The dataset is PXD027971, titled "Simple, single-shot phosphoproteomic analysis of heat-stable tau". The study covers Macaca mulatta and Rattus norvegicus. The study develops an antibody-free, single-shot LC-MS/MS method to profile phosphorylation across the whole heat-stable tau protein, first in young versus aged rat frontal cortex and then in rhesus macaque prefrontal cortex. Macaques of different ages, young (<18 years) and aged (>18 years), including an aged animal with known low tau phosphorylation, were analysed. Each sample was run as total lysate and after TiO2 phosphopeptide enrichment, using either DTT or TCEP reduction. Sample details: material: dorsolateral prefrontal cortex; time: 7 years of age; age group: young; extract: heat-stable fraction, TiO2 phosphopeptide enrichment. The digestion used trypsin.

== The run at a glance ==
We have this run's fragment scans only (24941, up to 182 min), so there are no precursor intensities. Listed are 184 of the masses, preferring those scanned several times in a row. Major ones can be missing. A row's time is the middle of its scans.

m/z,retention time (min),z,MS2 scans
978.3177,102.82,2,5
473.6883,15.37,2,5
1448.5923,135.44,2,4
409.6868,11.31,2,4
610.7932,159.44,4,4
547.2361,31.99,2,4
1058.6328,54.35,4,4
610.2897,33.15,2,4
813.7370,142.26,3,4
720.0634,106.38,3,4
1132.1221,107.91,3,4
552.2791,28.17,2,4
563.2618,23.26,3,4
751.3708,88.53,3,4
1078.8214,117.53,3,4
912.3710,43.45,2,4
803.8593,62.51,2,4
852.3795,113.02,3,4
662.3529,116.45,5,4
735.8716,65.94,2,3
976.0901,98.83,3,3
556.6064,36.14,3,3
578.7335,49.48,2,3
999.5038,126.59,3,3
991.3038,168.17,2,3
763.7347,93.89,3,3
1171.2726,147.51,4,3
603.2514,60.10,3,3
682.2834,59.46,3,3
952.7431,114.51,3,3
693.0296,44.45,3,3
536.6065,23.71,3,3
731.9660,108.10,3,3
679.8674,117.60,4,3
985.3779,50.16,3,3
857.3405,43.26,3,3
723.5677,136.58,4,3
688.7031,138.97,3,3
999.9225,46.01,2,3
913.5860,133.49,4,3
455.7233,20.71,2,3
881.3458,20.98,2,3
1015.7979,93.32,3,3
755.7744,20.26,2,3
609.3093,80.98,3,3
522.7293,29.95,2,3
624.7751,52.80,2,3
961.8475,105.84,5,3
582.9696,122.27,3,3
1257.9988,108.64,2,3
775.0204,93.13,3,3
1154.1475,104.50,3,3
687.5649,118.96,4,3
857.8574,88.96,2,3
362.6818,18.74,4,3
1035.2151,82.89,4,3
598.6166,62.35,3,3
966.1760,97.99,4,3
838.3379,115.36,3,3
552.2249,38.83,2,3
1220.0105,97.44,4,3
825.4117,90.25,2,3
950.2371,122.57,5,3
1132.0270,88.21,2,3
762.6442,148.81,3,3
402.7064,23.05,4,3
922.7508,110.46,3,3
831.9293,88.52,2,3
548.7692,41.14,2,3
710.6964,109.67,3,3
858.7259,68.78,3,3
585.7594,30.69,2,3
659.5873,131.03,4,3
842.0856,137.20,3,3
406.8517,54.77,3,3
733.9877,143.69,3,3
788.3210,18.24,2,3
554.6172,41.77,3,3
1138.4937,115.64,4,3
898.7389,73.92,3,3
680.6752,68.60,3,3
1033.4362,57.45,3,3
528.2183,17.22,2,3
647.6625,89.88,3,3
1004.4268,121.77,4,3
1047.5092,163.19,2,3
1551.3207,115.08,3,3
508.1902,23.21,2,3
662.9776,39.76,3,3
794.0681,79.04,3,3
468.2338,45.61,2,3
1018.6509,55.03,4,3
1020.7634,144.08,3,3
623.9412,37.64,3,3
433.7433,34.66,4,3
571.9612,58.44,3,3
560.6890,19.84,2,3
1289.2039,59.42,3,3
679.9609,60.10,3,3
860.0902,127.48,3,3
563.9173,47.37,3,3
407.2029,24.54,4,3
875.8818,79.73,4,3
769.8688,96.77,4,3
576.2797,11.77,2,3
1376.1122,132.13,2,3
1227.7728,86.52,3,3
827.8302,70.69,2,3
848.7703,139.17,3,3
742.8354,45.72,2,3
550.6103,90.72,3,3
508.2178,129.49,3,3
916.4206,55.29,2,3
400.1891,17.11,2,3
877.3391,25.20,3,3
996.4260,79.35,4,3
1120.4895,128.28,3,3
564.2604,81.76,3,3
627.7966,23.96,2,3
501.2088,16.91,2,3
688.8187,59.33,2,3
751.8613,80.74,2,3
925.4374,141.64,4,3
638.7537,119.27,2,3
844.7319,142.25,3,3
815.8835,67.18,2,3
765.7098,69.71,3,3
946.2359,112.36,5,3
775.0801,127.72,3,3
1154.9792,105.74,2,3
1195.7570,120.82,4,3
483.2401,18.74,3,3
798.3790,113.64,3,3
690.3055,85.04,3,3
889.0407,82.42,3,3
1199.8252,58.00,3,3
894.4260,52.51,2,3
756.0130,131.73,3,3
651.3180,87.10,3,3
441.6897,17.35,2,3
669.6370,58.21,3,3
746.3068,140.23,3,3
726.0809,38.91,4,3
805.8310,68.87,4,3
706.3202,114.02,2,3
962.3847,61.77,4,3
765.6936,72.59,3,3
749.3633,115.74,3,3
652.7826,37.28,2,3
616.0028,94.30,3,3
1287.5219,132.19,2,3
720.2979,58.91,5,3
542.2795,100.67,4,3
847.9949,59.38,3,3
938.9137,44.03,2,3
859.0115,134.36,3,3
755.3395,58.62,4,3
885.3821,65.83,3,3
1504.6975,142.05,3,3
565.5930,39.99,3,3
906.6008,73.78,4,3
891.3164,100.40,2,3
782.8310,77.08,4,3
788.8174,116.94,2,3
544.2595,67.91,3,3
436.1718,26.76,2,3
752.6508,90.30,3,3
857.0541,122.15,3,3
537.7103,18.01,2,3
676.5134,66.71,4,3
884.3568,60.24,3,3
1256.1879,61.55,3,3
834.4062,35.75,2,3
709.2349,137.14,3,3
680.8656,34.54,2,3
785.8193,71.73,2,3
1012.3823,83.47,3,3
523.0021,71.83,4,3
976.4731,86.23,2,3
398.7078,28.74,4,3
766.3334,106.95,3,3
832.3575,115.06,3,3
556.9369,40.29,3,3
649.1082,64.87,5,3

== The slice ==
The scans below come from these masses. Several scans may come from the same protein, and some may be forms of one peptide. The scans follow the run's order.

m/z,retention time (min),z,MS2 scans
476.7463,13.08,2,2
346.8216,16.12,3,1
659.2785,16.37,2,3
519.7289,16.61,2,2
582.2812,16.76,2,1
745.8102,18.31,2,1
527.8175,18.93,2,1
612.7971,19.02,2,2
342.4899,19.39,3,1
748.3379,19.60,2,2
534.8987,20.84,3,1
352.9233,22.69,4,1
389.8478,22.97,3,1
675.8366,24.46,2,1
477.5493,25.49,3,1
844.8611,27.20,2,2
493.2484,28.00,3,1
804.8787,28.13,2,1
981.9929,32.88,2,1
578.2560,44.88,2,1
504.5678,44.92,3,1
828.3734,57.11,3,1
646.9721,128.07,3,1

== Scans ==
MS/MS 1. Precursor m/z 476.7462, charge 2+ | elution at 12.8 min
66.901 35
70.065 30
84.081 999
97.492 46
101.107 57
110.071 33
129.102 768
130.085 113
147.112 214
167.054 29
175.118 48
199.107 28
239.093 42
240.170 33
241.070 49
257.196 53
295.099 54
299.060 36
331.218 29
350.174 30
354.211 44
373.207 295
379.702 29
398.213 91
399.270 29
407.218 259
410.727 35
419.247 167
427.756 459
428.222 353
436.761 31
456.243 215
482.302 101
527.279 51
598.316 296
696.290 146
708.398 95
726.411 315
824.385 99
ID: KKAAT(+79.97)PEK, 0.99
Marked peaks: 147.112 (y1+) | 373.207 (y3+) | 696.290 (y6+) | 824.385 (y7+) | 257.196 (b2+) | 399.270 (b4+) | 129.102 (y1-H2O+) | 130.085 (y1-NH3+) | 456.243 (y4-H3PO4+) | 527.279 (y5-H3PO4+) | 598.316 (y6-H3PO4+) | 726.411 (y7-H3PO4+) | 240.170 (b2-NH3+) | 482.302 (b5-H3PO4+) | 708.398 (b7-H3PO4+) | 101.107 (a1+) | 427.756 (precursor-H3PO4++) | 70.065 (imm(P)) | 84.081 (imm(K-NH3))

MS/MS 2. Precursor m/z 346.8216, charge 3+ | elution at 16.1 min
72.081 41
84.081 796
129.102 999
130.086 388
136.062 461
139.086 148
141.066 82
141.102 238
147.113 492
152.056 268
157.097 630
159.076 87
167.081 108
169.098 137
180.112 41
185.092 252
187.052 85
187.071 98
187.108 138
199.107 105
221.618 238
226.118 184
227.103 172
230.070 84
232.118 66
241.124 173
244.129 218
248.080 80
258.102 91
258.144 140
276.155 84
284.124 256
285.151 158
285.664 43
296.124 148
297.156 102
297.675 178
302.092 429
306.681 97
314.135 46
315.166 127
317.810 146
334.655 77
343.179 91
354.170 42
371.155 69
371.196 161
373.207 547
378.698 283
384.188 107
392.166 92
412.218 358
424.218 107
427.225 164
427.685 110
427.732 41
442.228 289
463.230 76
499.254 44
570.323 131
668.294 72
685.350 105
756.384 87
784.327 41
ID: SPADKS(+79.97)PEK, 0.99
Marked peaks: 147.113 (y1+) | 276.155 (y2+) | 373.207 (y3+) | 187.108 (y3++) | 668.294 (y5+) | 334.655 (y5++) | 392.166 (y6++) | 427.685 (y7++) | 317.810 (y8+++) | 185.092 (b2+) | 371.155 (b4+) | 499.254 (b5+) | 129.102 (y1-H2O+) | 130.086 (y1-NH3+) | 258.144 (y2-H2O+) | 442.228 (y4-H3PO4+) | 221.618 (y4-H3PO4++) | 570.323 (y5-H3PO4+) | 285.664 (y5-H3PO4++) | 685.350 (y6-H3PO4+) | 343.179 (y6-H3PO4++) | 756.384 (y7-H3PO4+) | 378.698 (y7-H3PO4++) | 427.225 (y8-H3PO4++) | 167.081 (b2-H2O+) | 241.124 (b5-H2O++) | 157.097 (a2+) | 141.102 (int PA-CO) | 159.076 (int AD-CO) | 169.098 (int PA) | 187.071 (int AD) | 199.107 (int PE-CO) | 227.103 (int PE) | 244.129 (int DK) | 284.124 (int PAD) | 315.166 (int ADK) | 412.218 (int PADK) | 84.081 (imm(K-NH3))

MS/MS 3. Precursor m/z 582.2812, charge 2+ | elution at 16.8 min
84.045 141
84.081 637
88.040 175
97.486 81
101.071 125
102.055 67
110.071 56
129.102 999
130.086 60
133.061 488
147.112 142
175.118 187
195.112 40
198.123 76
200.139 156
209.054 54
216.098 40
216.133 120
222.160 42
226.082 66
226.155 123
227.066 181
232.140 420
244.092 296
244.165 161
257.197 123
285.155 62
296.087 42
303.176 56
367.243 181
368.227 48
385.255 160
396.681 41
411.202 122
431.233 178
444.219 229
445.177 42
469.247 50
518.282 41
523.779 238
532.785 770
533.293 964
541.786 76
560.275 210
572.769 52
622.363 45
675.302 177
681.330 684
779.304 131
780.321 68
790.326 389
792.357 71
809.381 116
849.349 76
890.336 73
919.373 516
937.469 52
ID: KKQPAS(+79.97)PDGR, 0.99
Marked peaks: 175.118 (y1+) | 232.140 (y2+) | 444.219 (y4+) | 779.304 (y7+) | 257.197 (b2+) | 385.255 (b3+) | 681.330 (y7-H3PO4+) | 809.381 (y8-H3PO4+) | 890.336 (y8-NH3+) | 445.177 (y8-H2O++) | 469.247 (y9-H3PO4++) | 367.243 (b3-H2O+) | 368.227 (b3-NH3+) | 622.363 (b6-H3PO4+) | 533.293 (precursor-H3PO4++) | 84.045 (imm(Q-NH3)) | 84.081 (imm(K-NH3)) | 88.040 (imm(D)) | 101.071 (imm(Q))

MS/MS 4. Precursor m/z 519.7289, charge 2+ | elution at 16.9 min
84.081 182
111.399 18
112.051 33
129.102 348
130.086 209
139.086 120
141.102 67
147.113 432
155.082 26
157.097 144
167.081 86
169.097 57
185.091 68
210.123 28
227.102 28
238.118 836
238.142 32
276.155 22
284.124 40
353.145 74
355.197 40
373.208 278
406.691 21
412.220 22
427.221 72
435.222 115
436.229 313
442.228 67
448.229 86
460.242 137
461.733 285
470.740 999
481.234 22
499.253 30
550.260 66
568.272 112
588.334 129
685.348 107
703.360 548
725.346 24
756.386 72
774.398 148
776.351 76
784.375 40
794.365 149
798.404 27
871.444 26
Same neutral mass as scan 2, at another charge. A modification may sit on another residue here, which would move the fragments between the two sites. Recurring here: that scan's y1+, y2+ and y3+.
ID: S(+79.97)PADKSPEK, 0.99
Marked peaks: 147.113 (y1+) | 276.155 (y2+) | 373.208 (y3+) | 460.242 (y4+) | 588.334 (y5+) | 703.360 (y6+) | 774.398 (y7+) | 871.444 (y8+) | 436.229 (y8++) | 129.102 (y1-H2O+) | 130.086 (y1-NH3+) | 355.197 (y3-H2O+) | 442.228 (y4-H2O+) | 685.348 (y6-H2O+) | 756.386 (y7-H2O+) | 427.221 (y8-H2O++) | 167.081 (b2-H3PO4+) | 238.118 (b3-H3PO4+) | 353.145 (b4-H3PO4+) | 568.272 (b6-H3PO4+) | 794.365 (b8-H3PO4+) | 470.740 (precursor-H3PO4++) | 141.102 (int PA-CO) | 157.097 (int SP-CO) | 169.097 (int PA) | 185.091 (int SP) | 227.102 (int PE) | 284.124 (int PAD) | 412.220 (int PADK) | 499.253 (int PADKS) | 84.081 (imm(K-NH3))

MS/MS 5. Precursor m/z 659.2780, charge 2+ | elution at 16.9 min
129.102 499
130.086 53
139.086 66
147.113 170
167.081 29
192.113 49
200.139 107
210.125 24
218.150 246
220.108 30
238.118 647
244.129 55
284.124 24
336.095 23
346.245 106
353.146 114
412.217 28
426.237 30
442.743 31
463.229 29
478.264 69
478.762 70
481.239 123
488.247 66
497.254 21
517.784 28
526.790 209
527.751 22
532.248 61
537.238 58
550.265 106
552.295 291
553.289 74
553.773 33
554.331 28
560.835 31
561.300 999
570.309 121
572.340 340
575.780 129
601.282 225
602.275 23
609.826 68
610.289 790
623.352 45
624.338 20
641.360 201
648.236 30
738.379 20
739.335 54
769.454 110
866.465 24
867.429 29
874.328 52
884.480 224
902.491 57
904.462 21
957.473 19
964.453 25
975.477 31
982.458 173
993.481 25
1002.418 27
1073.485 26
Against scan 4, the neutral mass is about 279.10 Da heavier. The peaks in common include that scan's y1+. Shifted by that mass, divided by the ion's charge: scan 4's y4+ to 739.335 (y6+ here), y5+ to 867.429 (y7+ here), y6+ to 982.458 (y8+ here), y8++ to 575.780 (y10++ here).
ID: S(+79.97)PADKS(+79.97)PEKAK, 0.99
Marked peaks: 147.113 (y1+) | 218.150 (y2+) | 346.245 (y3+) | 572.340 (y5+) | 739.335 (y6+) | 867.429 (y7+) | 982.458 (y8+) | 575.780 (y10++) | 336.095 (b3+) | 129.102 (y1-H2O+) | 130.086 (y1-NH3+) | 200.139 (y2-H2O+) | 554.331 (y5-H2O+) | 641.360 (y6-H3PO4+) | 769.454 (y7-H3PO4+) | 884.480 (y8-H3PO4+) | 964.453 (y8-H2O+) | 442.743 (y8-H3PO4++) | 478.264 (y9-H3PO4++) | 526.790 (y10-H3PO4++) | 167.081 (b2-H3PO4+) | 238.118 (b3-H3PO4+) | 353.146 (b4-H3PO4+) | 481.239 (b5-H3PO4+) | 648.236 (b6-H3PO4+) | 874.328 (b8-H3PO4+) | 537.238 (b10-H3PO4++) | 610.289 (precursor-H3PO4++) | 244.129 (int DK) | 284.124 (int PAD) | 412.217 (int PADK) | 426.237 (int PEKA) | 478.762 (y9-H3PO4++ iso1)

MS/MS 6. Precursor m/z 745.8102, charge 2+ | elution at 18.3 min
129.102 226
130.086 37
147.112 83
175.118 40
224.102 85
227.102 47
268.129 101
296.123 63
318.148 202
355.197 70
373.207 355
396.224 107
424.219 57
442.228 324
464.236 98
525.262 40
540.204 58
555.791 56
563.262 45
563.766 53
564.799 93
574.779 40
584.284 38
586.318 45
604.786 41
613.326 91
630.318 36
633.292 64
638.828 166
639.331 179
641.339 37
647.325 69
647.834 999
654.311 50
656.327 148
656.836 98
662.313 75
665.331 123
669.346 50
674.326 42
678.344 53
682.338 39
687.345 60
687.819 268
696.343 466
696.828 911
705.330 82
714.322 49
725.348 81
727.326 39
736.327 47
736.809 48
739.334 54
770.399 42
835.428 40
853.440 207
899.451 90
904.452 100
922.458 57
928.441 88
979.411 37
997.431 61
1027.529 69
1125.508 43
ID: S(+79.97)PTKEEAKS(+79.97)PEK, 0.99
Marked peaks: 147.112 (y1+) | 373.207 (y3+) | 540.204 (y4+) | 739.334 (y6+) | 997.431 (y8+) | 1125.508 (y9+) | 563.262 (y9++) | 662.313 (y11++) | 129.102 (y1-H2O+) | 130.086 (y1-NH3+) | 355.197 (y3-H2O+) | 442.228 (y4-H3PO4+) | 770.399 (y7-H3PO4+) | 899.451 (y8-H3PO4+) | 979.411 (y8-H2O+) | 1027.529 (y9-H3PO4+) | 564.799 (y10-H3PO4++) | 604.786 (y10-H2O++) | 613.326 (y11-H3PO4++) | 268.129 (b3-H3PO4+) | 396.224 (b4-H3PO4+) | 525.262 (b5-H3PO4+) | 654.311 (b6-H3PO4+) | 725.348 (b7-H3PO4+) | 853.440 (b8-H3PO4+) | 696.828 (precursor-H3PO4++) | 736.809 (precursor-H2O++) | 227.102 (int PE) | 656.327 (int PTKEEA) | 563.766 (y9++ iso1)

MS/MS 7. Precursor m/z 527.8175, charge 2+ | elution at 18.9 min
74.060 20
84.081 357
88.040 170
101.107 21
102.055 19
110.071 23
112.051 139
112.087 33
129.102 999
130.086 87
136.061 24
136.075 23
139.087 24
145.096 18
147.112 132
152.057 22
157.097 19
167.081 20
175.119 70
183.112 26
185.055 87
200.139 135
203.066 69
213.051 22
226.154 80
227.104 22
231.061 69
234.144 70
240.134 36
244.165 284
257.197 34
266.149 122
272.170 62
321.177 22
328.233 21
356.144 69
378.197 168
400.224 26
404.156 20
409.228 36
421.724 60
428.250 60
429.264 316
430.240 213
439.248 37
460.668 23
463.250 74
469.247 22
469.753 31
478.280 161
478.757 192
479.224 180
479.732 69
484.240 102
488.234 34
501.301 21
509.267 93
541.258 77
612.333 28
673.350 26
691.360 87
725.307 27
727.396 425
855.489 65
ID: AKKPEEKPK, 0.99
Marked peaks: 147.112 (y1+) | 244.165 (y2+) | 501.301 (y4+) | 727.396 (y6+) | 855.489 (y7+) | 428.250 (y7++) | 200.139 (b2+) | 328.233 (b3+) | 129.102 (y1-H2O+) | 130.086 (y1-NH3+) | 226.154 (y2-H2O+) | 612.333 (y5-H2O+) | 183.112 (b2-NH3+) | 356.144 (int PEE) | 484.240 (int KPEE) | 84.081 (imm(K-NH3)) | 101.107 (imm(K)) | 102.055 (imm(E))

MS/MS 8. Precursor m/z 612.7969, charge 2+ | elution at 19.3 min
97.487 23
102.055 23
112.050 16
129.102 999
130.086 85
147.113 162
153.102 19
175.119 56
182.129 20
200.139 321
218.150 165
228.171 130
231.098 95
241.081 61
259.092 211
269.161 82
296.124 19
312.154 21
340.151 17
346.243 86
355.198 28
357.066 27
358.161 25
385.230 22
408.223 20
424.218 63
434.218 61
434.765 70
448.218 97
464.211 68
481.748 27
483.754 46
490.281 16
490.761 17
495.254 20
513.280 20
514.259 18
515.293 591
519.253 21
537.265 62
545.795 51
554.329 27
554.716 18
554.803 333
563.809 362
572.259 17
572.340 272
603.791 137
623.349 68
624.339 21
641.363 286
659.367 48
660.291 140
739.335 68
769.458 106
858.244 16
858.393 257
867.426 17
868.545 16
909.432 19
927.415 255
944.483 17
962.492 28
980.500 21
ID: EEVKS(+79.97)PEKAK, 0.99
Marked peaks: 147.113 (y1+) | 218.150 (y2+) | 346.243 (y3+) | 572.340 (y5+) | 739.335 (y6+) | 867.426 (y7+) | 434.218 (y7++) | 483.754 (y8++) | 259.092 (b2+) | 358.161 (b3+) | 129.102 (y1-H2O+) | 130.086 (y1-NH3+) | 200.139 (y2-H2O+) | 554.329 (y5-H2O+) | 641.363 (y6-H3PO4+) | 769.458 (y7-H3PO4+) | 385.230 (y7-H3PO4++) | 434.765 (y8-H3PO4++) | 241.081 (b2-H2O+) | 340.151 (b3-H2O+) | 980.500 (b9-H3PO4+) | 490.761 (b9-H3PO4++) | 102.055 (a1+) | 231.098 (a2+) | 563.809 (precursor-H3PO4++) | 603.791 (precursor-H2O++) | 355.198 (int PEK)

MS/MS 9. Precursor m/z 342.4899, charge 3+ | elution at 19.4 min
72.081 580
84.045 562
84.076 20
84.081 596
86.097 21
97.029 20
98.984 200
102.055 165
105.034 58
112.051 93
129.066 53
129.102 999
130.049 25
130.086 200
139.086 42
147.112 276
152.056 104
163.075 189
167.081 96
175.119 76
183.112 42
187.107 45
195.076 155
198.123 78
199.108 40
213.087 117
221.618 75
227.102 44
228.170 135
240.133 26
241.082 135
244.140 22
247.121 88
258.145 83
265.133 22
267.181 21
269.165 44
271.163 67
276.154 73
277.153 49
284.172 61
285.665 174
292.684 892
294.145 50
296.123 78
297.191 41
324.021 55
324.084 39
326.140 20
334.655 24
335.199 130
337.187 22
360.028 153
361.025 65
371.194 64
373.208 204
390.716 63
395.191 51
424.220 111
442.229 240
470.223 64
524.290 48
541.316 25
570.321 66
Compared with scan 8, the neutral mass is about 199.13 Da lighter. The peaks in common include scan 8's y1+. Shifted by that mass, divided by the ion's charge: that scan's y5+ to 373.208 (y3+ here), y7++ to 334.655 (y5++ here).
ID: EEVKS(+79.97)PEK, 0.99
Marked peaks: 147.112 (y1+) | 276.154 (y2+) | 373.208 (y3+) | 187.107 (y3++) | 334.655 (y5++) | 129.102 (y1-H2O+) | 130.086 (y1-NH3+) | 258.145 (y2-H2O+) | 442.229 (y4-H3PO4+) | 221.618 (y4-H3PO4++) | 570.321 (y5-H3PO4+) | 285.665 (y5-H3PO4++) | 326.140 (y5-NH3++) | 335.199 (y6-H3PO4++) | 241.082 (b2-H2O+) | 102.055 (a1+) | 72.081 (imm(V)) | 84.045 (imm(E-H2O)) | 84.081 (imm(K-NH3))

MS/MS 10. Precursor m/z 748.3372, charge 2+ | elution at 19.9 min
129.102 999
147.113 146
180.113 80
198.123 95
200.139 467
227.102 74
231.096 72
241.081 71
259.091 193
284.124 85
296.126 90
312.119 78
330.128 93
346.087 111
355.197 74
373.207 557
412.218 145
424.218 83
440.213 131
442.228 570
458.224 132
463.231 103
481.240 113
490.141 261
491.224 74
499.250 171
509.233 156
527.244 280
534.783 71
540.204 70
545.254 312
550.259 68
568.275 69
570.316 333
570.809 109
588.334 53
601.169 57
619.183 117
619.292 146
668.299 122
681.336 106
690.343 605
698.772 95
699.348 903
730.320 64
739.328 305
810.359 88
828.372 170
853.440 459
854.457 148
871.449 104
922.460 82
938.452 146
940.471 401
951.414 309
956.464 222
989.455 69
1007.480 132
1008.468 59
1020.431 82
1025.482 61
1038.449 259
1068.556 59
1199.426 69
Relative to scan 2, the neutral mass is about 457.22 Da heavier. Shared peaks include that scan's y1+, y3+ and y5+. Moved by the same mass: scan 2's b4+ to 828.372 (b8+ here), b5+ to 956.464 (b9+ here).
ID: EEAKSPADKS(+79.97)PEK, 0.99
Marked peaks: 147.113 (y1+) | 373.207 (y3+) | 540.204 (y4+) | 668.299 (y5+) | 951.414 (y8+) | 1038.449 (y9+) | 619.292 (y11++) | 259.091 (b2+) | 330.128 (b3+) | 458.224 (b4+) | 545.254 (b5+) | 828.372 (b8+) | 956.464 (b9+) | 129.102 (y1-H2O+) | 355.197 (y3-H2O+) | 442.228 (y4-H3PO4+) | 853.440 (y8-H3PO4+) | 940.471 (y9-H3PO4+) | 1020.431 (y9-H2O+) | 1068.556 (y10-H3PO4+) | 534.783 (y10-H3PO4++) | 241.081 (b2-H2O+) | 312.119 (b3-H2O+) | 440.213 (b4-H2O+) | 527.244 (b5-H2O+) | 810.359 (b8-H2O+) | 938.452 (b9-H2O+) | 1025.482 (b10-H3PO4+) | 231.096 (a2+) | 699.348 (precursor-H3PO4++) | 739.328 (precursor-H2O++) | 200.139 (int AK) | 227.102 (int PE) | 284.124 (int PAD) | 412.218 (int PADK)

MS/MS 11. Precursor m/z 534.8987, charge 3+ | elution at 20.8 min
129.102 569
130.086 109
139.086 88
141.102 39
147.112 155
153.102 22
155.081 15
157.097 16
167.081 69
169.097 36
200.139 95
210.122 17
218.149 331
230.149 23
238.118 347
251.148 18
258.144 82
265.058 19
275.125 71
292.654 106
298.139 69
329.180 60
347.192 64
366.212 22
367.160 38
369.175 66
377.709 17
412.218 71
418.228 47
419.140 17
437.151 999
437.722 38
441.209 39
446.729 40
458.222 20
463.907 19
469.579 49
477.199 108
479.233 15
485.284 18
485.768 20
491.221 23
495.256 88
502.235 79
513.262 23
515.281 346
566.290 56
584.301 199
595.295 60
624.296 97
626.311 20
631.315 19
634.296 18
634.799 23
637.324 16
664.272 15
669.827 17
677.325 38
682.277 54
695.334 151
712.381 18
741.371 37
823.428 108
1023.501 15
ID: S(+79.97)PAKEEAKS(+79.97)PAEAK, 0.99
Marked peaks: 147.112 (y1+) | 218.149 (y2+) | 347.192 (y3+) | 418.228 (y4+) | 515.281 (y5+) | 258.144 (y5++) | 682.277 (y6+) | 441.209 (y8++) | 634.296 (y11++) | 479.233 (y13+++) | 265.058 (b2+) | 129.102 (y1-H2O+) | 130.086 (y1-NH3+) | 200.139 (y2-H2O+) | 329.180 (y3-H2O+) | 584.301 (y6-H3PO4+) | 664.272 (y6-H2O+) | 292.654 (y6-H3PO4++) | 167.081 (b2-H3PO4+) | 238.118 (b3-H3PO4+) | 366.212 (b4-H3PO4+) | 495.256 (b5-H3PO4+) | 624.296 (b6-H3PO4+) | 695.334 (b7-H3PO4+) | 823.428 (b8-H3PO4+) | 412.218 (b8-H3PO4++) | 502.235 (precursor-H3PO4+++) | 141.102 (int PA-CO) | 169.097 (int PA) | 298.139 (int PAE) | 369.175 (int PAEA) | 458.222 (int AKEE) | 626.311 (int PAKEEA) | 634.799 (y11++ iso1)

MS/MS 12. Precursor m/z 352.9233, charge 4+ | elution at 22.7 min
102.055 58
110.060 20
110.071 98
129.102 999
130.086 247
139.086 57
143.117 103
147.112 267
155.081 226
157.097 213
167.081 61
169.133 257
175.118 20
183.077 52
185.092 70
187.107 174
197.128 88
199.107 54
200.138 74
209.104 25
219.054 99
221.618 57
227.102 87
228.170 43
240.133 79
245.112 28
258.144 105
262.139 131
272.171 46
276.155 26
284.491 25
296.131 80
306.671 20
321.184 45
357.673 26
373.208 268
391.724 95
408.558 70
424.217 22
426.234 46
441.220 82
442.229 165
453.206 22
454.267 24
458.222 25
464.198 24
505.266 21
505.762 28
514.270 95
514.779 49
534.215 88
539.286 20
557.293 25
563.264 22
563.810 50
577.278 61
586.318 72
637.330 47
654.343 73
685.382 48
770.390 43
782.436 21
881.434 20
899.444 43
ID: SPVKEEAKS(+79.97)PEK, 0.99
Marked peaks: 147.112 (y1+) | 276.155 (y2+) | 373.208 (y3+) | 187.107 (y3++) | 563.264 (y9++) | 441.220 (y11+++) | 185.092 (b2+) | 129.102 (y1-H2O+) | 130.086 (y1-NH3+) | 258.144 (y2-H2O+) | 442.229 (y4-H3PO4+) | 221.618 (y4-H3PO4++) | 321.184 (y6-H3PO4++) | 899.444 (y8-H3PO4+) | 514.270 (y9-H3PO4++) | 563.810 (y10-H3PO4++) | 167.081 (b2-H2O+) | 426.234 (b8-H2O++) | 157.097 (a2+) | 454.267 (int PVKE) | 458.222 (int KEEA) | 654.343 (int PVKEEA) | 102.055 (imm(E))

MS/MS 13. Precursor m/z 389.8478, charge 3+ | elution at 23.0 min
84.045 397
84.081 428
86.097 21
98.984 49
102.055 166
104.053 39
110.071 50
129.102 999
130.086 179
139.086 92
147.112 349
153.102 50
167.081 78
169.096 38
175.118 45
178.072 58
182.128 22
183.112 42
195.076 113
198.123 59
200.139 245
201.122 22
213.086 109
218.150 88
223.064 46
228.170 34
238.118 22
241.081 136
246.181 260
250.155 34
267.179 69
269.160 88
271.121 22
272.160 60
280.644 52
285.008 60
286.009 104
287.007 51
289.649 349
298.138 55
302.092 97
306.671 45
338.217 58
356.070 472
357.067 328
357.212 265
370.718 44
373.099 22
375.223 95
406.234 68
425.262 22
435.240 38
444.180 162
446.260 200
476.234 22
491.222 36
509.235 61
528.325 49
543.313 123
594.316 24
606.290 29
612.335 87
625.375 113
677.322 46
ID: EEAKS(+79.97)PAEVK, 0.99
Marked peaks: 147.112 (y1+) | 246.181 (y2+) | 375.223 (y3+) | 446.260 (y4+) | 543.313 (y5+) | 272.160 (y5++) | 129.102 (y1-H2O+) | 130.086 (y1-NH3+) | 228.170 (y2-H2O+) | 357.212 (y3-H2O+) | 612.335 (y6-H3PO4+) | 306.671 (y6-H3PO4++) | 370.718 (y7-H3PO4++) | 406.234 (y8-H3PO4++) | 241.081 (b2-H2O+) | 102.055 (a1+) | 298.138 (int PAE) | 84.045 (imm(E-H2O)) | 84.081 (imm(K-NH3))

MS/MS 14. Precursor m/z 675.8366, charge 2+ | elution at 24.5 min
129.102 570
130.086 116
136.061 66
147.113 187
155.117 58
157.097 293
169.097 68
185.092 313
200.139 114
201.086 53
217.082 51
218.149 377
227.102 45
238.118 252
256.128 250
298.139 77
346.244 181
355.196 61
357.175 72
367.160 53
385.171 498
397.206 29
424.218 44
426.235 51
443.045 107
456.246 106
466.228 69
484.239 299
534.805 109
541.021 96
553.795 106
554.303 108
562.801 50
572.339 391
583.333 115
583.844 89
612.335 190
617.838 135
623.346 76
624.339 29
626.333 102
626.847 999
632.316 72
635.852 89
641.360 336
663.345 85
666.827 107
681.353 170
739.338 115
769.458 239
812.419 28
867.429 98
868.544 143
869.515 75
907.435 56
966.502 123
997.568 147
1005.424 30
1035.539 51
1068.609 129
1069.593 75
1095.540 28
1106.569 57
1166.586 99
ID: SPAEVKS(+79.97)PEKAK, 0.99
Marked peaks: 147.113 (y1+) | 218.149 (y2+) | 346.244 (y3+) | 572.339 (y5+) | 739.338 (y6+) | 867.429 (y7+) | 966.502 (y8+) | 1095.540 (y9+) | 1166.586 (y10+) | 632.316 (y11++) | 185.092 (b2+) | 256.128 (b3+) | 385.171 (b4+) | 484.239 (b5+) | 612.335 (b6+) | 1005.424 (b9+) | 129.102 (y1-H2O+) | 130.086 (y1-NH3+) | 200.139 (y2-H2O+) | 641.360 (y6-H3PO4+) | 769.458 (y7-H3PO4+) | 997.568 (y9-H3PO4+) | 1068.609 (y10-H3PO4+) | 534.805 (y10-H3PO4++) | 583.333 (y11-H3PO4++) | 238.118 (b3-H2O+) | 367.160 (b4-H2O+) | 466.228 (b5-H2O+) | 681.353 (b7-H3PO4+) | 1035.539 (b10-H3PO4+) | 553.795 (b11-H3PO4++) | 157.097 (a2+) | 357.175 (a4+) | 456.246 (a5+) | 626.847 (precursor-H3PO4++) | 666.827 (precursor-H2O++) | 169.097 (int PA) | 201.086 (int AE) | 227.102 (int PE) | 298.139 (int PAE) | 355.196 (int PEK) | 397.206 (int PAEV) | 426.235 (int PEKA)

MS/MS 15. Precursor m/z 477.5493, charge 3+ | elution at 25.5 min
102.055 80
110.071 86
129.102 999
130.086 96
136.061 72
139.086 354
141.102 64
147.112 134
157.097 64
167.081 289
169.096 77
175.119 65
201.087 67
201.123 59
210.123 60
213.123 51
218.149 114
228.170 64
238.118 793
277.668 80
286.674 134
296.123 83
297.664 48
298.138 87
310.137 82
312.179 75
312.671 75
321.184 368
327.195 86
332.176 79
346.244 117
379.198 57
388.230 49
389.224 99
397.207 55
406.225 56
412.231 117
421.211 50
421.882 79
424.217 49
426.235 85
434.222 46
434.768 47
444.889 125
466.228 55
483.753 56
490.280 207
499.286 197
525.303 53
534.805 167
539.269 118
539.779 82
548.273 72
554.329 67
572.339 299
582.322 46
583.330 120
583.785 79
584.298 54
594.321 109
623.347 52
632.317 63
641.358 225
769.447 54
Against scan 14, the neutral mass is about 79.97 Da heavier. Recurring here: scan 14's y1+, y2+, y3+, y5+ and y11++.
ID: S(+79.97)PAEVKS(+79.97)PEKAK, 0.99
Marked peaks: 147.112 (y1+) | 218.149 (y2+) | 346.244 (y3+) | 572.339 (y5+) | 286.674 (y5++) | 434.222 (y7++) | 483.753 (y8++) | 548.273 (y9++) | 632.317 (y11++) | 421.882 (y11+++) | 129.102 (y1-H2O+) | 130.086 (y1-NH3+) | 201.123 (y2-NH3+) | 554.329 (y5-H2O+) | 277.668 (y5-H2O++) | 641.358 (y6-H3PO4+) | 321.184 (y6-H3PO4++) | 769.447 (y7-H3PO4+) | 434.768 (y8-H3PO4++) | 499.286 (y9-H3PO4++) | 539.269 (y9-H2O++) | 534.805 (y10-H3PO4++) | 583.330 (y11-H3PO4++) | 167.081 (b2-H3PO4+) | 238.118 (b3-H3PO4+) | 466.228 (b5-H3PO4+) | 594.321 (b6-H3PO4+) | 297.664 (b6-H3PO4++) | 444.889 (precursor-H3PO4+++) | 141.102 (int PA-CO) | 169.096 (int PA) | 201.087 (int AE) | 228.170 (int VK) | 298.138 (int PAE) | 397.207 (int PAEV) | 426.235 (int PEKA) | 525.303 (int PAEVK) | 102.055 (imm(E))

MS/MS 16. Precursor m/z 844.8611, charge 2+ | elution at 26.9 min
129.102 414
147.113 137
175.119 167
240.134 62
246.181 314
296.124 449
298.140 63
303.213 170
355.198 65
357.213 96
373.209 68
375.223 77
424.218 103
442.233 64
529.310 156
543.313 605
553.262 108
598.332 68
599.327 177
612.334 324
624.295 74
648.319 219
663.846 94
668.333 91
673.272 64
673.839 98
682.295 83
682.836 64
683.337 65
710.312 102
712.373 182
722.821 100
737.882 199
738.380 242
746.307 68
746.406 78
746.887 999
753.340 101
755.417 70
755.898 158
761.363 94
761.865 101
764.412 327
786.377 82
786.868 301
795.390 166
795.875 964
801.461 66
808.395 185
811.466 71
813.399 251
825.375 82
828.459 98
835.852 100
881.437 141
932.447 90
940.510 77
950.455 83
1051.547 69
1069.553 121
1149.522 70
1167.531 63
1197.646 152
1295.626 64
Against scan 13, this peptide measures about 521.19 Da heavier. Recurring here: scan 13's y1+, y2+, y3+ and y5+.
ID: S(+79.97)PEKEEAKS(+79.97)PAEVK, 0.99
Marked peaks: 147.113 (y1+) | 246.181 (y2+) | 375.223 (y3+) | 543.313 (y5+) | 710.312 (y6+) | 1167.531 (y10+) | 1295.626 (y11+) | 648.319 (y11++) | 761.363 (y13++) | 129.102 (y1-H2O+) | 357.213 (y3-H2O+) | 612.334 (y6-H3PO4+) | 811.466 (y8-H3PO4+) | 940.510 (y9-H3PO4+) | 1069.553 (y10-H3PO4+) | 1149.522 (y10-H2O+) | 1197.646 (y11-H3PO4+) | 599.327 (y11-H3PO4++) | 663.846 (y12-H3PO4++) | 712.373 (y13-H3PO4++) | 296.124 (b3-H3PO4+) | 424.218 (b4-H3PO4+) | 553.262 (b5-H3PO4+) | 753.340 (b7-H3PO4+) | 881.437 (b8-H3PO4+) | 722.821 (b13-H3PO4++) | 795.875 (precursor-H3PO4++) | 835.852 (precursor-H2O++) | 298.140 (int PAE) | 355.198 (int PEK) | 761.865 (y13++ iso1)

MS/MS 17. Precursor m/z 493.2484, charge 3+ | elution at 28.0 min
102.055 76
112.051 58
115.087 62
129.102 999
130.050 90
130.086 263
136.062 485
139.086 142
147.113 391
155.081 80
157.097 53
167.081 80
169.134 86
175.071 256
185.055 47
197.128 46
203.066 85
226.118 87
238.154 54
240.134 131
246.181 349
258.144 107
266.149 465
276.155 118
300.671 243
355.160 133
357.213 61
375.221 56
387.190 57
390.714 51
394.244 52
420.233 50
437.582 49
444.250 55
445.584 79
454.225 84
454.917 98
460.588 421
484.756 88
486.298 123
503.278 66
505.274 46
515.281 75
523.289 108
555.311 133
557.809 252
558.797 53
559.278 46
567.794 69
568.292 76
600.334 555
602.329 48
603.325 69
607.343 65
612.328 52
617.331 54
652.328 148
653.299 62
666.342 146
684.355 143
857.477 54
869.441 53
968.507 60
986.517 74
ID: S(+79.97)PVKEEKPQEVK, 0.99
Marked peaks: 147.113 (y1+) | 246.181 (y2+) | 375.221 (y3+) | 503.278 (y4+) | 600.334 (y5+) | 300.671 (y5++) | 857.477 (y7+) | 986.517 (y8+) | 557.809 (y9++) | 607.343 (y10++) | 437.582 (y11+++) | 129.102 (y1-H2O+) | 130.086 (y1-NH3+) | 357.213 (y3-H2O+) | 420.233 (y7-H2O++) | 968.507 (y8-H2O+) | 484.756 (y8-H2O++) | 167.081 (b2-H3PO4+) | 266.149 (b3-H3PO4+) | 394.244 (b4-H3PO4+) | 523.289 (b5-H3PO4+) | 652.328 (b6-H3PO4+) | 390.714 (b7-H3PO4++) | 567.794 (b10-H3PO4++) | 617.331 (b11-H3PO4++) | 460.588 (precursor-H3PO4+++) | 169.134 (int PV-CO) | 197.128 (int PV) | 226.118 (int PQ) | 240.134 (int KE-H2O) | 258.144 (int KE) | 355.160 (int PQE) | 515.281 (int KEEK) | 102.055 (imm(E)) | 568.292 (b10-H3PO4++ iso1)

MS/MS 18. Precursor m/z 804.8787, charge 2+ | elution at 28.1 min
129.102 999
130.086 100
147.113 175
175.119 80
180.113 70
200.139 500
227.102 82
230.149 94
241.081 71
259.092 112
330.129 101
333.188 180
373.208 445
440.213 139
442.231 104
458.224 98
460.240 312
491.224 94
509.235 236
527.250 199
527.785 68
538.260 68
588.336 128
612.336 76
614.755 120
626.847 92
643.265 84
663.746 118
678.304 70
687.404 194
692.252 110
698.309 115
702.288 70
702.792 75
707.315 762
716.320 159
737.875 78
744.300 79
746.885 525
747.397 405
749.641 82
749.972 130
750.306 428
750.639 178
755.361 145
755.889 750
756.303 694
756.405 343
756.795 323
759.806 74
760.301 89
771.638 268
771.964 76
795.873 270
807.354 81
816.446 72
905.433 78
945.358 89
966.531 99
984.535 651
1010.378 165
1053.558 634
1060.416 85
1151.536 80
Relative to scan 13, the neutral mass is about 441.22 Da heavier. Shared peaks include scan 13's y1+. Moved by the same mass: scan 13's y2+ to 687.404 (y6+ here), y3+ to 816.446 (y7+ here), y5+ to 984.535 (y9+ here).
ID: EEAKS(+79.97)PAEVKSPEK, 0.99
Marked peaks: 147.113 (y1+) | 373.208 (y3+) | 460.240 (y4+) | 588.336 (y5+) | 687.404 (y6+) | 816.446 (y7+) | 984.535 (y9+) | 1151.536 (y10+) | 259.092 (b2+) | 330.129 (b3+) | 458.224 (b4+) | 129.102 (y1-H2O+) | 130.086 (y1-NH3+) | 442.231 (y4-H2O+) | 966.531 (y9-H2O+) | 1053.558 (y10-H3PO4+) | 626.847 (y12-H3PO4++) | 241.081 (b2-H2O+) | 440.213 (b4-H2O+) | 527.250 (b5-H3PO4+) | 755.889 (precursor-H3PO4++) | 795.873 (precursor-H2O++) | 612.336 (int PAEVKS)

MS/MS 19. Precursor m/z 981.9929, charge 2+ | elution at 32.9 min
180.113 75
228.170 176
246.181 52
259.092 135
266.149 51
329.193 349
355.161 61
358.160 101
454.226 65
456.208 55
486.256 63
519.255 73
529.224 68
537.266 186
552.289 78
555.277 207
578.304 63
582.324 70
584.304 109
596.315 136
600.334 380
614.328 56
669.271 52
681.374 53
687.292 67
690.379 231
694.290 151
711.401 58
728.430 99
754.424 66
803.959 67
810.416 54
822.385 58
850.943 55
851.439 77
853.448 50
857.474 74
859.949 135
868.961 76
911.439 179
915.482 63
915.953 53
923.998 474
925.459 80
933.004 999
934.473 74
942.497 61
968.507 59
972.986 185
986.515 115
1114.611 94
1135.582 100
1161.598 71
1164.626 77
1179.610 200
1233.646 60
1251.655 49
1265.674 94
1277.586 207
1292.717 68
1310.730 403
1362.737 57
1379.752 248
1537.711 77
Against scan 17, the neutral mass is about 485.25 Da heavier. Shared peaks include scan 17's y2+, y5+, y7+ and y8+.
ID: EEVKS(+79.97)PVKEEKPQEVK, 0.99
Marked peaks: 246.181 (y2+) | 600.334 (y5+) | 728.430 (y6+) | 857.474 (y7+) | 986.515 (y8+) | 1114.611 (y9+) | 1310.730 (y11+) | 259.092 (b2+) | 358.160 (b3+) | 486.256 (b4+) | 228.170 (y2-H2O+) | 582.324 (y5-H2O+) | 711.401 (y6-NH3+) | 968.507 (y8-H2O+) | 1292.717 (y11-H2O+) | 1379.752 (y12-H3PO4+) | 690.379 (y12-H3PO4++) | 754.424 (y13-H3PO4++) | 803.959 (y14-H3PO4++) | 555.277 (b5-H3PO4+) | 1265.674 (b11-H3PO4+) | 1362.737 (b12-H3PO4+) | 810.416 (b14-H3PO4++) | 859.949 (b15-H3PO4++) | 933.004 (precursor-H3PO4++) | 972.986 (precursor-H2O++) | 355.161 (int PQE) | 454.226 (int PQEV)

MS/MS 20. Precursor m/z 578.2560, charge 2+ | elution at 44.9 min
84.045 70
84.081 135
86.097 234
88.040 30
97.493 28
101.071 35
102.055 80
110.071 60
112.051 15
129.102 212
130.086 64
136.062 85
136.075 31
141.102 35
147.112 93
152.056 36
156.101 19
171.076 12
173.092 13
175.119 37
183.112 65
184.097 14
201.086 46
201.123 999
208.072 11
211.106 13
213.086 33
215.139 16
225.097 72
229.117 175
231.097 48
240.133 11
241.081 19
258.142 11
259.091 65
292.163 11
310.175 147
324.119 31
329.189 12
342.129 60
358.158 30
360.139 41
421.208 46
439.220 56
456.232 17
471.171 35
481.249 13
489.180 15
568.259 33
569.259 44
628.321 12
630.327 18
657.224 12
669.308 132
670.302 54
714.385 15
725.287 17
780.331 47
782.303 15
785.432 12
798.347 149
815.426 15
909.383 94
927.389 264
ID: DLEETEEYK, 0.99
Marked peaks: 147.112 (y1+) | 310.175 (y2+) | 439.220 (y3+) | 568.259 (y4+) | 669.308 (y5+) | 798.347 (y6+) | 927.389 (y7+) | 229.117 (b2+) | 358.158 (b3+) | 129.102 (y1-H2O+) | 130.086 (y1-NH3+) | 292.163 (y2-H2O+) | 421.208 (y3-H2O+) | 780.331 (y6-H2O+) | 909.383 (y7-H2O+) | 211.106 (b2-H2O+) | 88.040 (a1+) | 201.123 (a2+) | 213.086 (int ET-H2O) | 231.097 (int ET) | 241.081 (int EE-H2O) | 259.091 (int EE) | 342.129 (int EET-H2O) | 360.139 (int EET) | 489.180 (int EETE) | 84.045 (imm(E-H2O)) | 84.081 (imm(K-NH3)) | 86.097 (imm(L/I)) | 102.055 (imm(E)) | 136.075 (imm(Y))

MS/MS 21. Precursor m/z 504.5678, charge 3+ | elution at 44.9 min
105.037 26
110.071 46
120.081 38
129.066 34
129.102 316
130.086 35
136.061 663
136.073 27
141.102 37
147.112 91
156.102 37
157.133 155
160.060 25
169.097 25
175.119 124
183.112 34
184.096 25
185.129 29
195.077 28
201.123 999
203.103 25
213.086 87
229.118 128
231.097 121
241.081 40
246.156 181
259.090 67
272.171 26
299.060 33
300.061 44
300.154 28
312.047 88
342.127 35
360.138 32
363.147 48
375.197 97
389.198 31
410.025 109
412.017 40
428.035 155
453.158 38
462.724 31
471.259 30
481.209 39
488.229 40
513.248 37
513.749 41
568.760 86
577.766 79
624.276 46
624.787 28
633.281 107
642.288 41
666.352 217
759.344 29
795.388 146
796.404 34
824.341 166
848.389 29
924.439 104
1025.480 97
Relative to scan 20, the neutral mass is about 356.18 Da heavier. Shared peaks include scan 20's b2+. Shifted by that mass: that scan's y2+ to 666.352 (y5+ here), y3+ to 795.388 (y6+ here), y4+ to 924.439 (y7+ here), y5+ to 1025.480 (y8+ here).
ID: DLEETEEYKEAR, 0.99
Marked peaks: 175.119 (y1+) | 246.156 (y2+) | 375.197 (y3+) | 666.352 (y5+) | 795.388 (y6+) | 924.439 (y7+) | 462.724 (y7++) | 1025.480 (y8+) | 513.248 (y8++) | 577.766 (y9++) | 642.288 (y10++) | 229.118 (b2+) | 389.198 (y6-H2O++) | 568.760 (y9-H2O++) | 633.281 (y10-H2O++) | 201.123 (a2+) | 203.103 (int ET-CO) | 213.086 (int ET-H2O) | 231.097 (int ET) | 241.081 (int EE-H2O) | 259.090 (int EE) | 342.127 (int EET-H2O) | 360.138 (int EET) | 136.073 (imm(Y)) | 513.749 (y8++ iso1)

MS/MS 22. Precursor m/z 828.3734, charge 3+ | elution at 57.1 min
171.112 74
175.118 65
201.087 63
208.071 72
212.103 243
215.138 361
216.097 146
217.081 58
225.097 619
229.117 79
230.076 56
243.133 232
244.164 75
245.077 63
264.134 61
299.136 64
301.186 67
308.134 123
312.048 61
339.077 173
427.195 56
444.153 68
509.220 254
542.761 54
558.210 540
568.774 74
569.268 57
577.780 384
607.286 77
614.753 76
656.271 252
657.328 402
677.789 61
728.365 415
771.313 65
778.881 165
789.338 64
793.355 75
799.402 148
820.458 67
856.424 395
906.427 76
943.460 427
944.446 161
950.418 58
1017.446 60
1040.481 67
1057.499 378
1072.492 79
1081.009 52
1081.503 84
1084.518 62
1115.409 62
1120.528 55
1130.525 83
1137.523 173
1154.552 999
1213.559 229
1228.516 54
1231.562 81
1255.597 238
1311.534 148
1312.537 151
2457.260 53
ID: SHT(+79.97)SEGAHLDITPNSGAAGNNAGPK, 0.50 or SHTS(+79.97)EGAHLDITPNSGAAGNNAGPK, 0.45
The peaks do not settle the modification site.
Marked peaks for the first candidate: 244.164 (y2+) | 301.186 (y3+) | 657.328 (y7+) | 728.365 (y8+) | 799.402 (y9+) | 856.424 (y10+) | 943.460 (y11+) | 1057.499 (y12+) | 1154.552 (y13+) | 577.780 (y13++) | 1255.597 (y14+) | 225.097 (b2+) | 444.153 (b8++) | 1115.409 (b10+) | 558.210 (b10++) | 614.753 (b11++) | 1137.523 (y13-NH3+) | 568.774 (y13-H2O++) | 569.268 (y13-NH3++) | 1081.009 (y23-H3PO4++) | 308.134 (b3-H3PO4+) | 509.220 (b10-H3PO4++) | 1130.525 (b11-H3PO4+) | 1231.562 (b12-H3PO4+) | 1311.534 (b12-H2O+) | 656.271 (b12-H2O++) | 212.103 (int PN) | 215.138 (int IT) | 216.097 (int SGA) | 217.081 (int SE) | 229.117 (int LD) | 299.136 (int PNS) | 427.195 (int PNSGA) | 1081.503 (y23-H3PO4++ iso1) | 1312.537 (b12-H2O+ iso1)

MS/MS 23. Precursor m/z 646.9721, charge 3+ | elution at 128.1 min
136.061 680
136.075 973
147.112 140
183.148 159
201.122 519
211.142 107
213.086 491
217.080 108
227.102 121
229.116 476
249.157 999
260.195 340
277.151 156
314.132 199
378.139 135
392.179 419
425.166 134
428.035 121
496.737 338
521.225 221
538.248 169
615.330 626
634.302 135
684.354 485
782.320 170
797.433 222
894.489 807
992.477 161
ID: YIDLEPDTPLS(+79.97)PEELK, 0.99
Marked peaks: 147.112 (y1+) | 260.195 (y2+) | 615.330 (y5+) | 782.320 (y6+) | 496.737 (y8++) | 277.151 (b2+) | 392.179 (b3+) | 634.302 (b5+) | 684.354 (y6-H3PO4+) | 797.433 (y7-H3PO4+) | 894.489 (y8-H3PO4+) | 538.248 (y9-H2O++) | 249.157 (a2+) | 183.148 (int PL-CO) | 201.122 (int ID-CO) | 211.142 (int PL) | 213.086 (int PD) | 217.080 (int DT) | 227.102 (int EP) | 229.116 (int ID) | 314.132 (int PDT) | 378.139 (int PLS(+79.97)) | 136.075 (imm(Y))

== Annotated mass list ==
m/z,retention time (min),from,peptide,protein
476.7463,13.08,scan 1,KKAAT(+79.97)PEK,NEFH
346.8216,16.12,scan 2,SPADKS(+79.97)PEK,NEFH
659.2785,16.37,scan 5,S(+79.97)PADKS(+79.97)PEKAK,NEFH
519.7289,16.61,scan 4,S(+79.97)PADKSPEK,NEFH
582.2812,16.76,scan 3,KKQPAS(+79.97)PDGR,RERE
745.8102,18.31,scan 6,S(+79.97)PTKEEAKS(+79.97)PEK,NEFH
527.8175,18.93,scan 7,AKKPEEKPK,NEFH
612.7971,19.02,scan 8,EEVKS(+79.97)PEKAK,NEFH
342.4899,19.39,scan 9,EEVKS(+79.97)PEK,NEFH
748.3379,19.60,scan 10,EEAKSPADKS(+79.97)PEK,NEFH
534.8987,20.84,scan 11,S(+79.97)PAKEEAKS(+79.97)PAEAK,NEFH
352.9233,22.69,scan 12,SPVKEEAKS(+79.97)PEK,NEFH
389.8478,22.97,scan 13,EEAKS(+79.97)PAEVK,NEFH
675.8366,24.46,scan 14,SPAEVKS(+79.97)PEKAK,NEFH
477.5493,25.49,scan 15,S(+79.97)PAEVKS(+79.97)PEKAK,NEFH
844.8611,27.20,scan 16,S(+79.97)PEKEEAKS(+79.97)PAEVK,NEFH
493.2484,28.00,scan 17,S(+79.97)PVKEEKPQEVK,NEFH
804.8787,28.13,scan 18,EEAKS(+79.97)PAEVKSPEK,NEFH
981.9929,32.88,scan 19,EEVKS(+79.97)PVKEEKPQEVK,NEFH
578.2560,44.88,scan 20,DLEETEEYK,TBCA
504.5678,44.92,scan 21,DLEETEEYKEAR,TBCA
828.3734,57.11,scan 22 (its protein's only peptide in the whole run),SHT(+79.97)SEGAHLDITPNSGAAGNNAGPK (site uncertain),Uncharacterized protein (G7N056) (rests on one peptide)
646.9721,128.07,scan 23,YIDLEPDTPLS(+79.97)PEELK,PLEKHA6

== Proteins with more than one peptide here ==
- Scans 1, 2, 4, 5, 6, 7, 8, 9, 10, 11, 12, 13, 14, 15, 16, 17, 18 and 19: 16 peptides of Neurofilament heavy polypeptide (NEFH, A0A5F7ZGF5). These scans cover residues 532-565, 626-637, 653-664, 769-783, 788-797, 815-830, 896-903 and 959-967 of its 1017 residues.
- Scans 20 and 21: 2 peptides of Tubulin-specific chaperone A (TBCA, H9EXE9). These scans cover residues 87-98 of its 108 residues.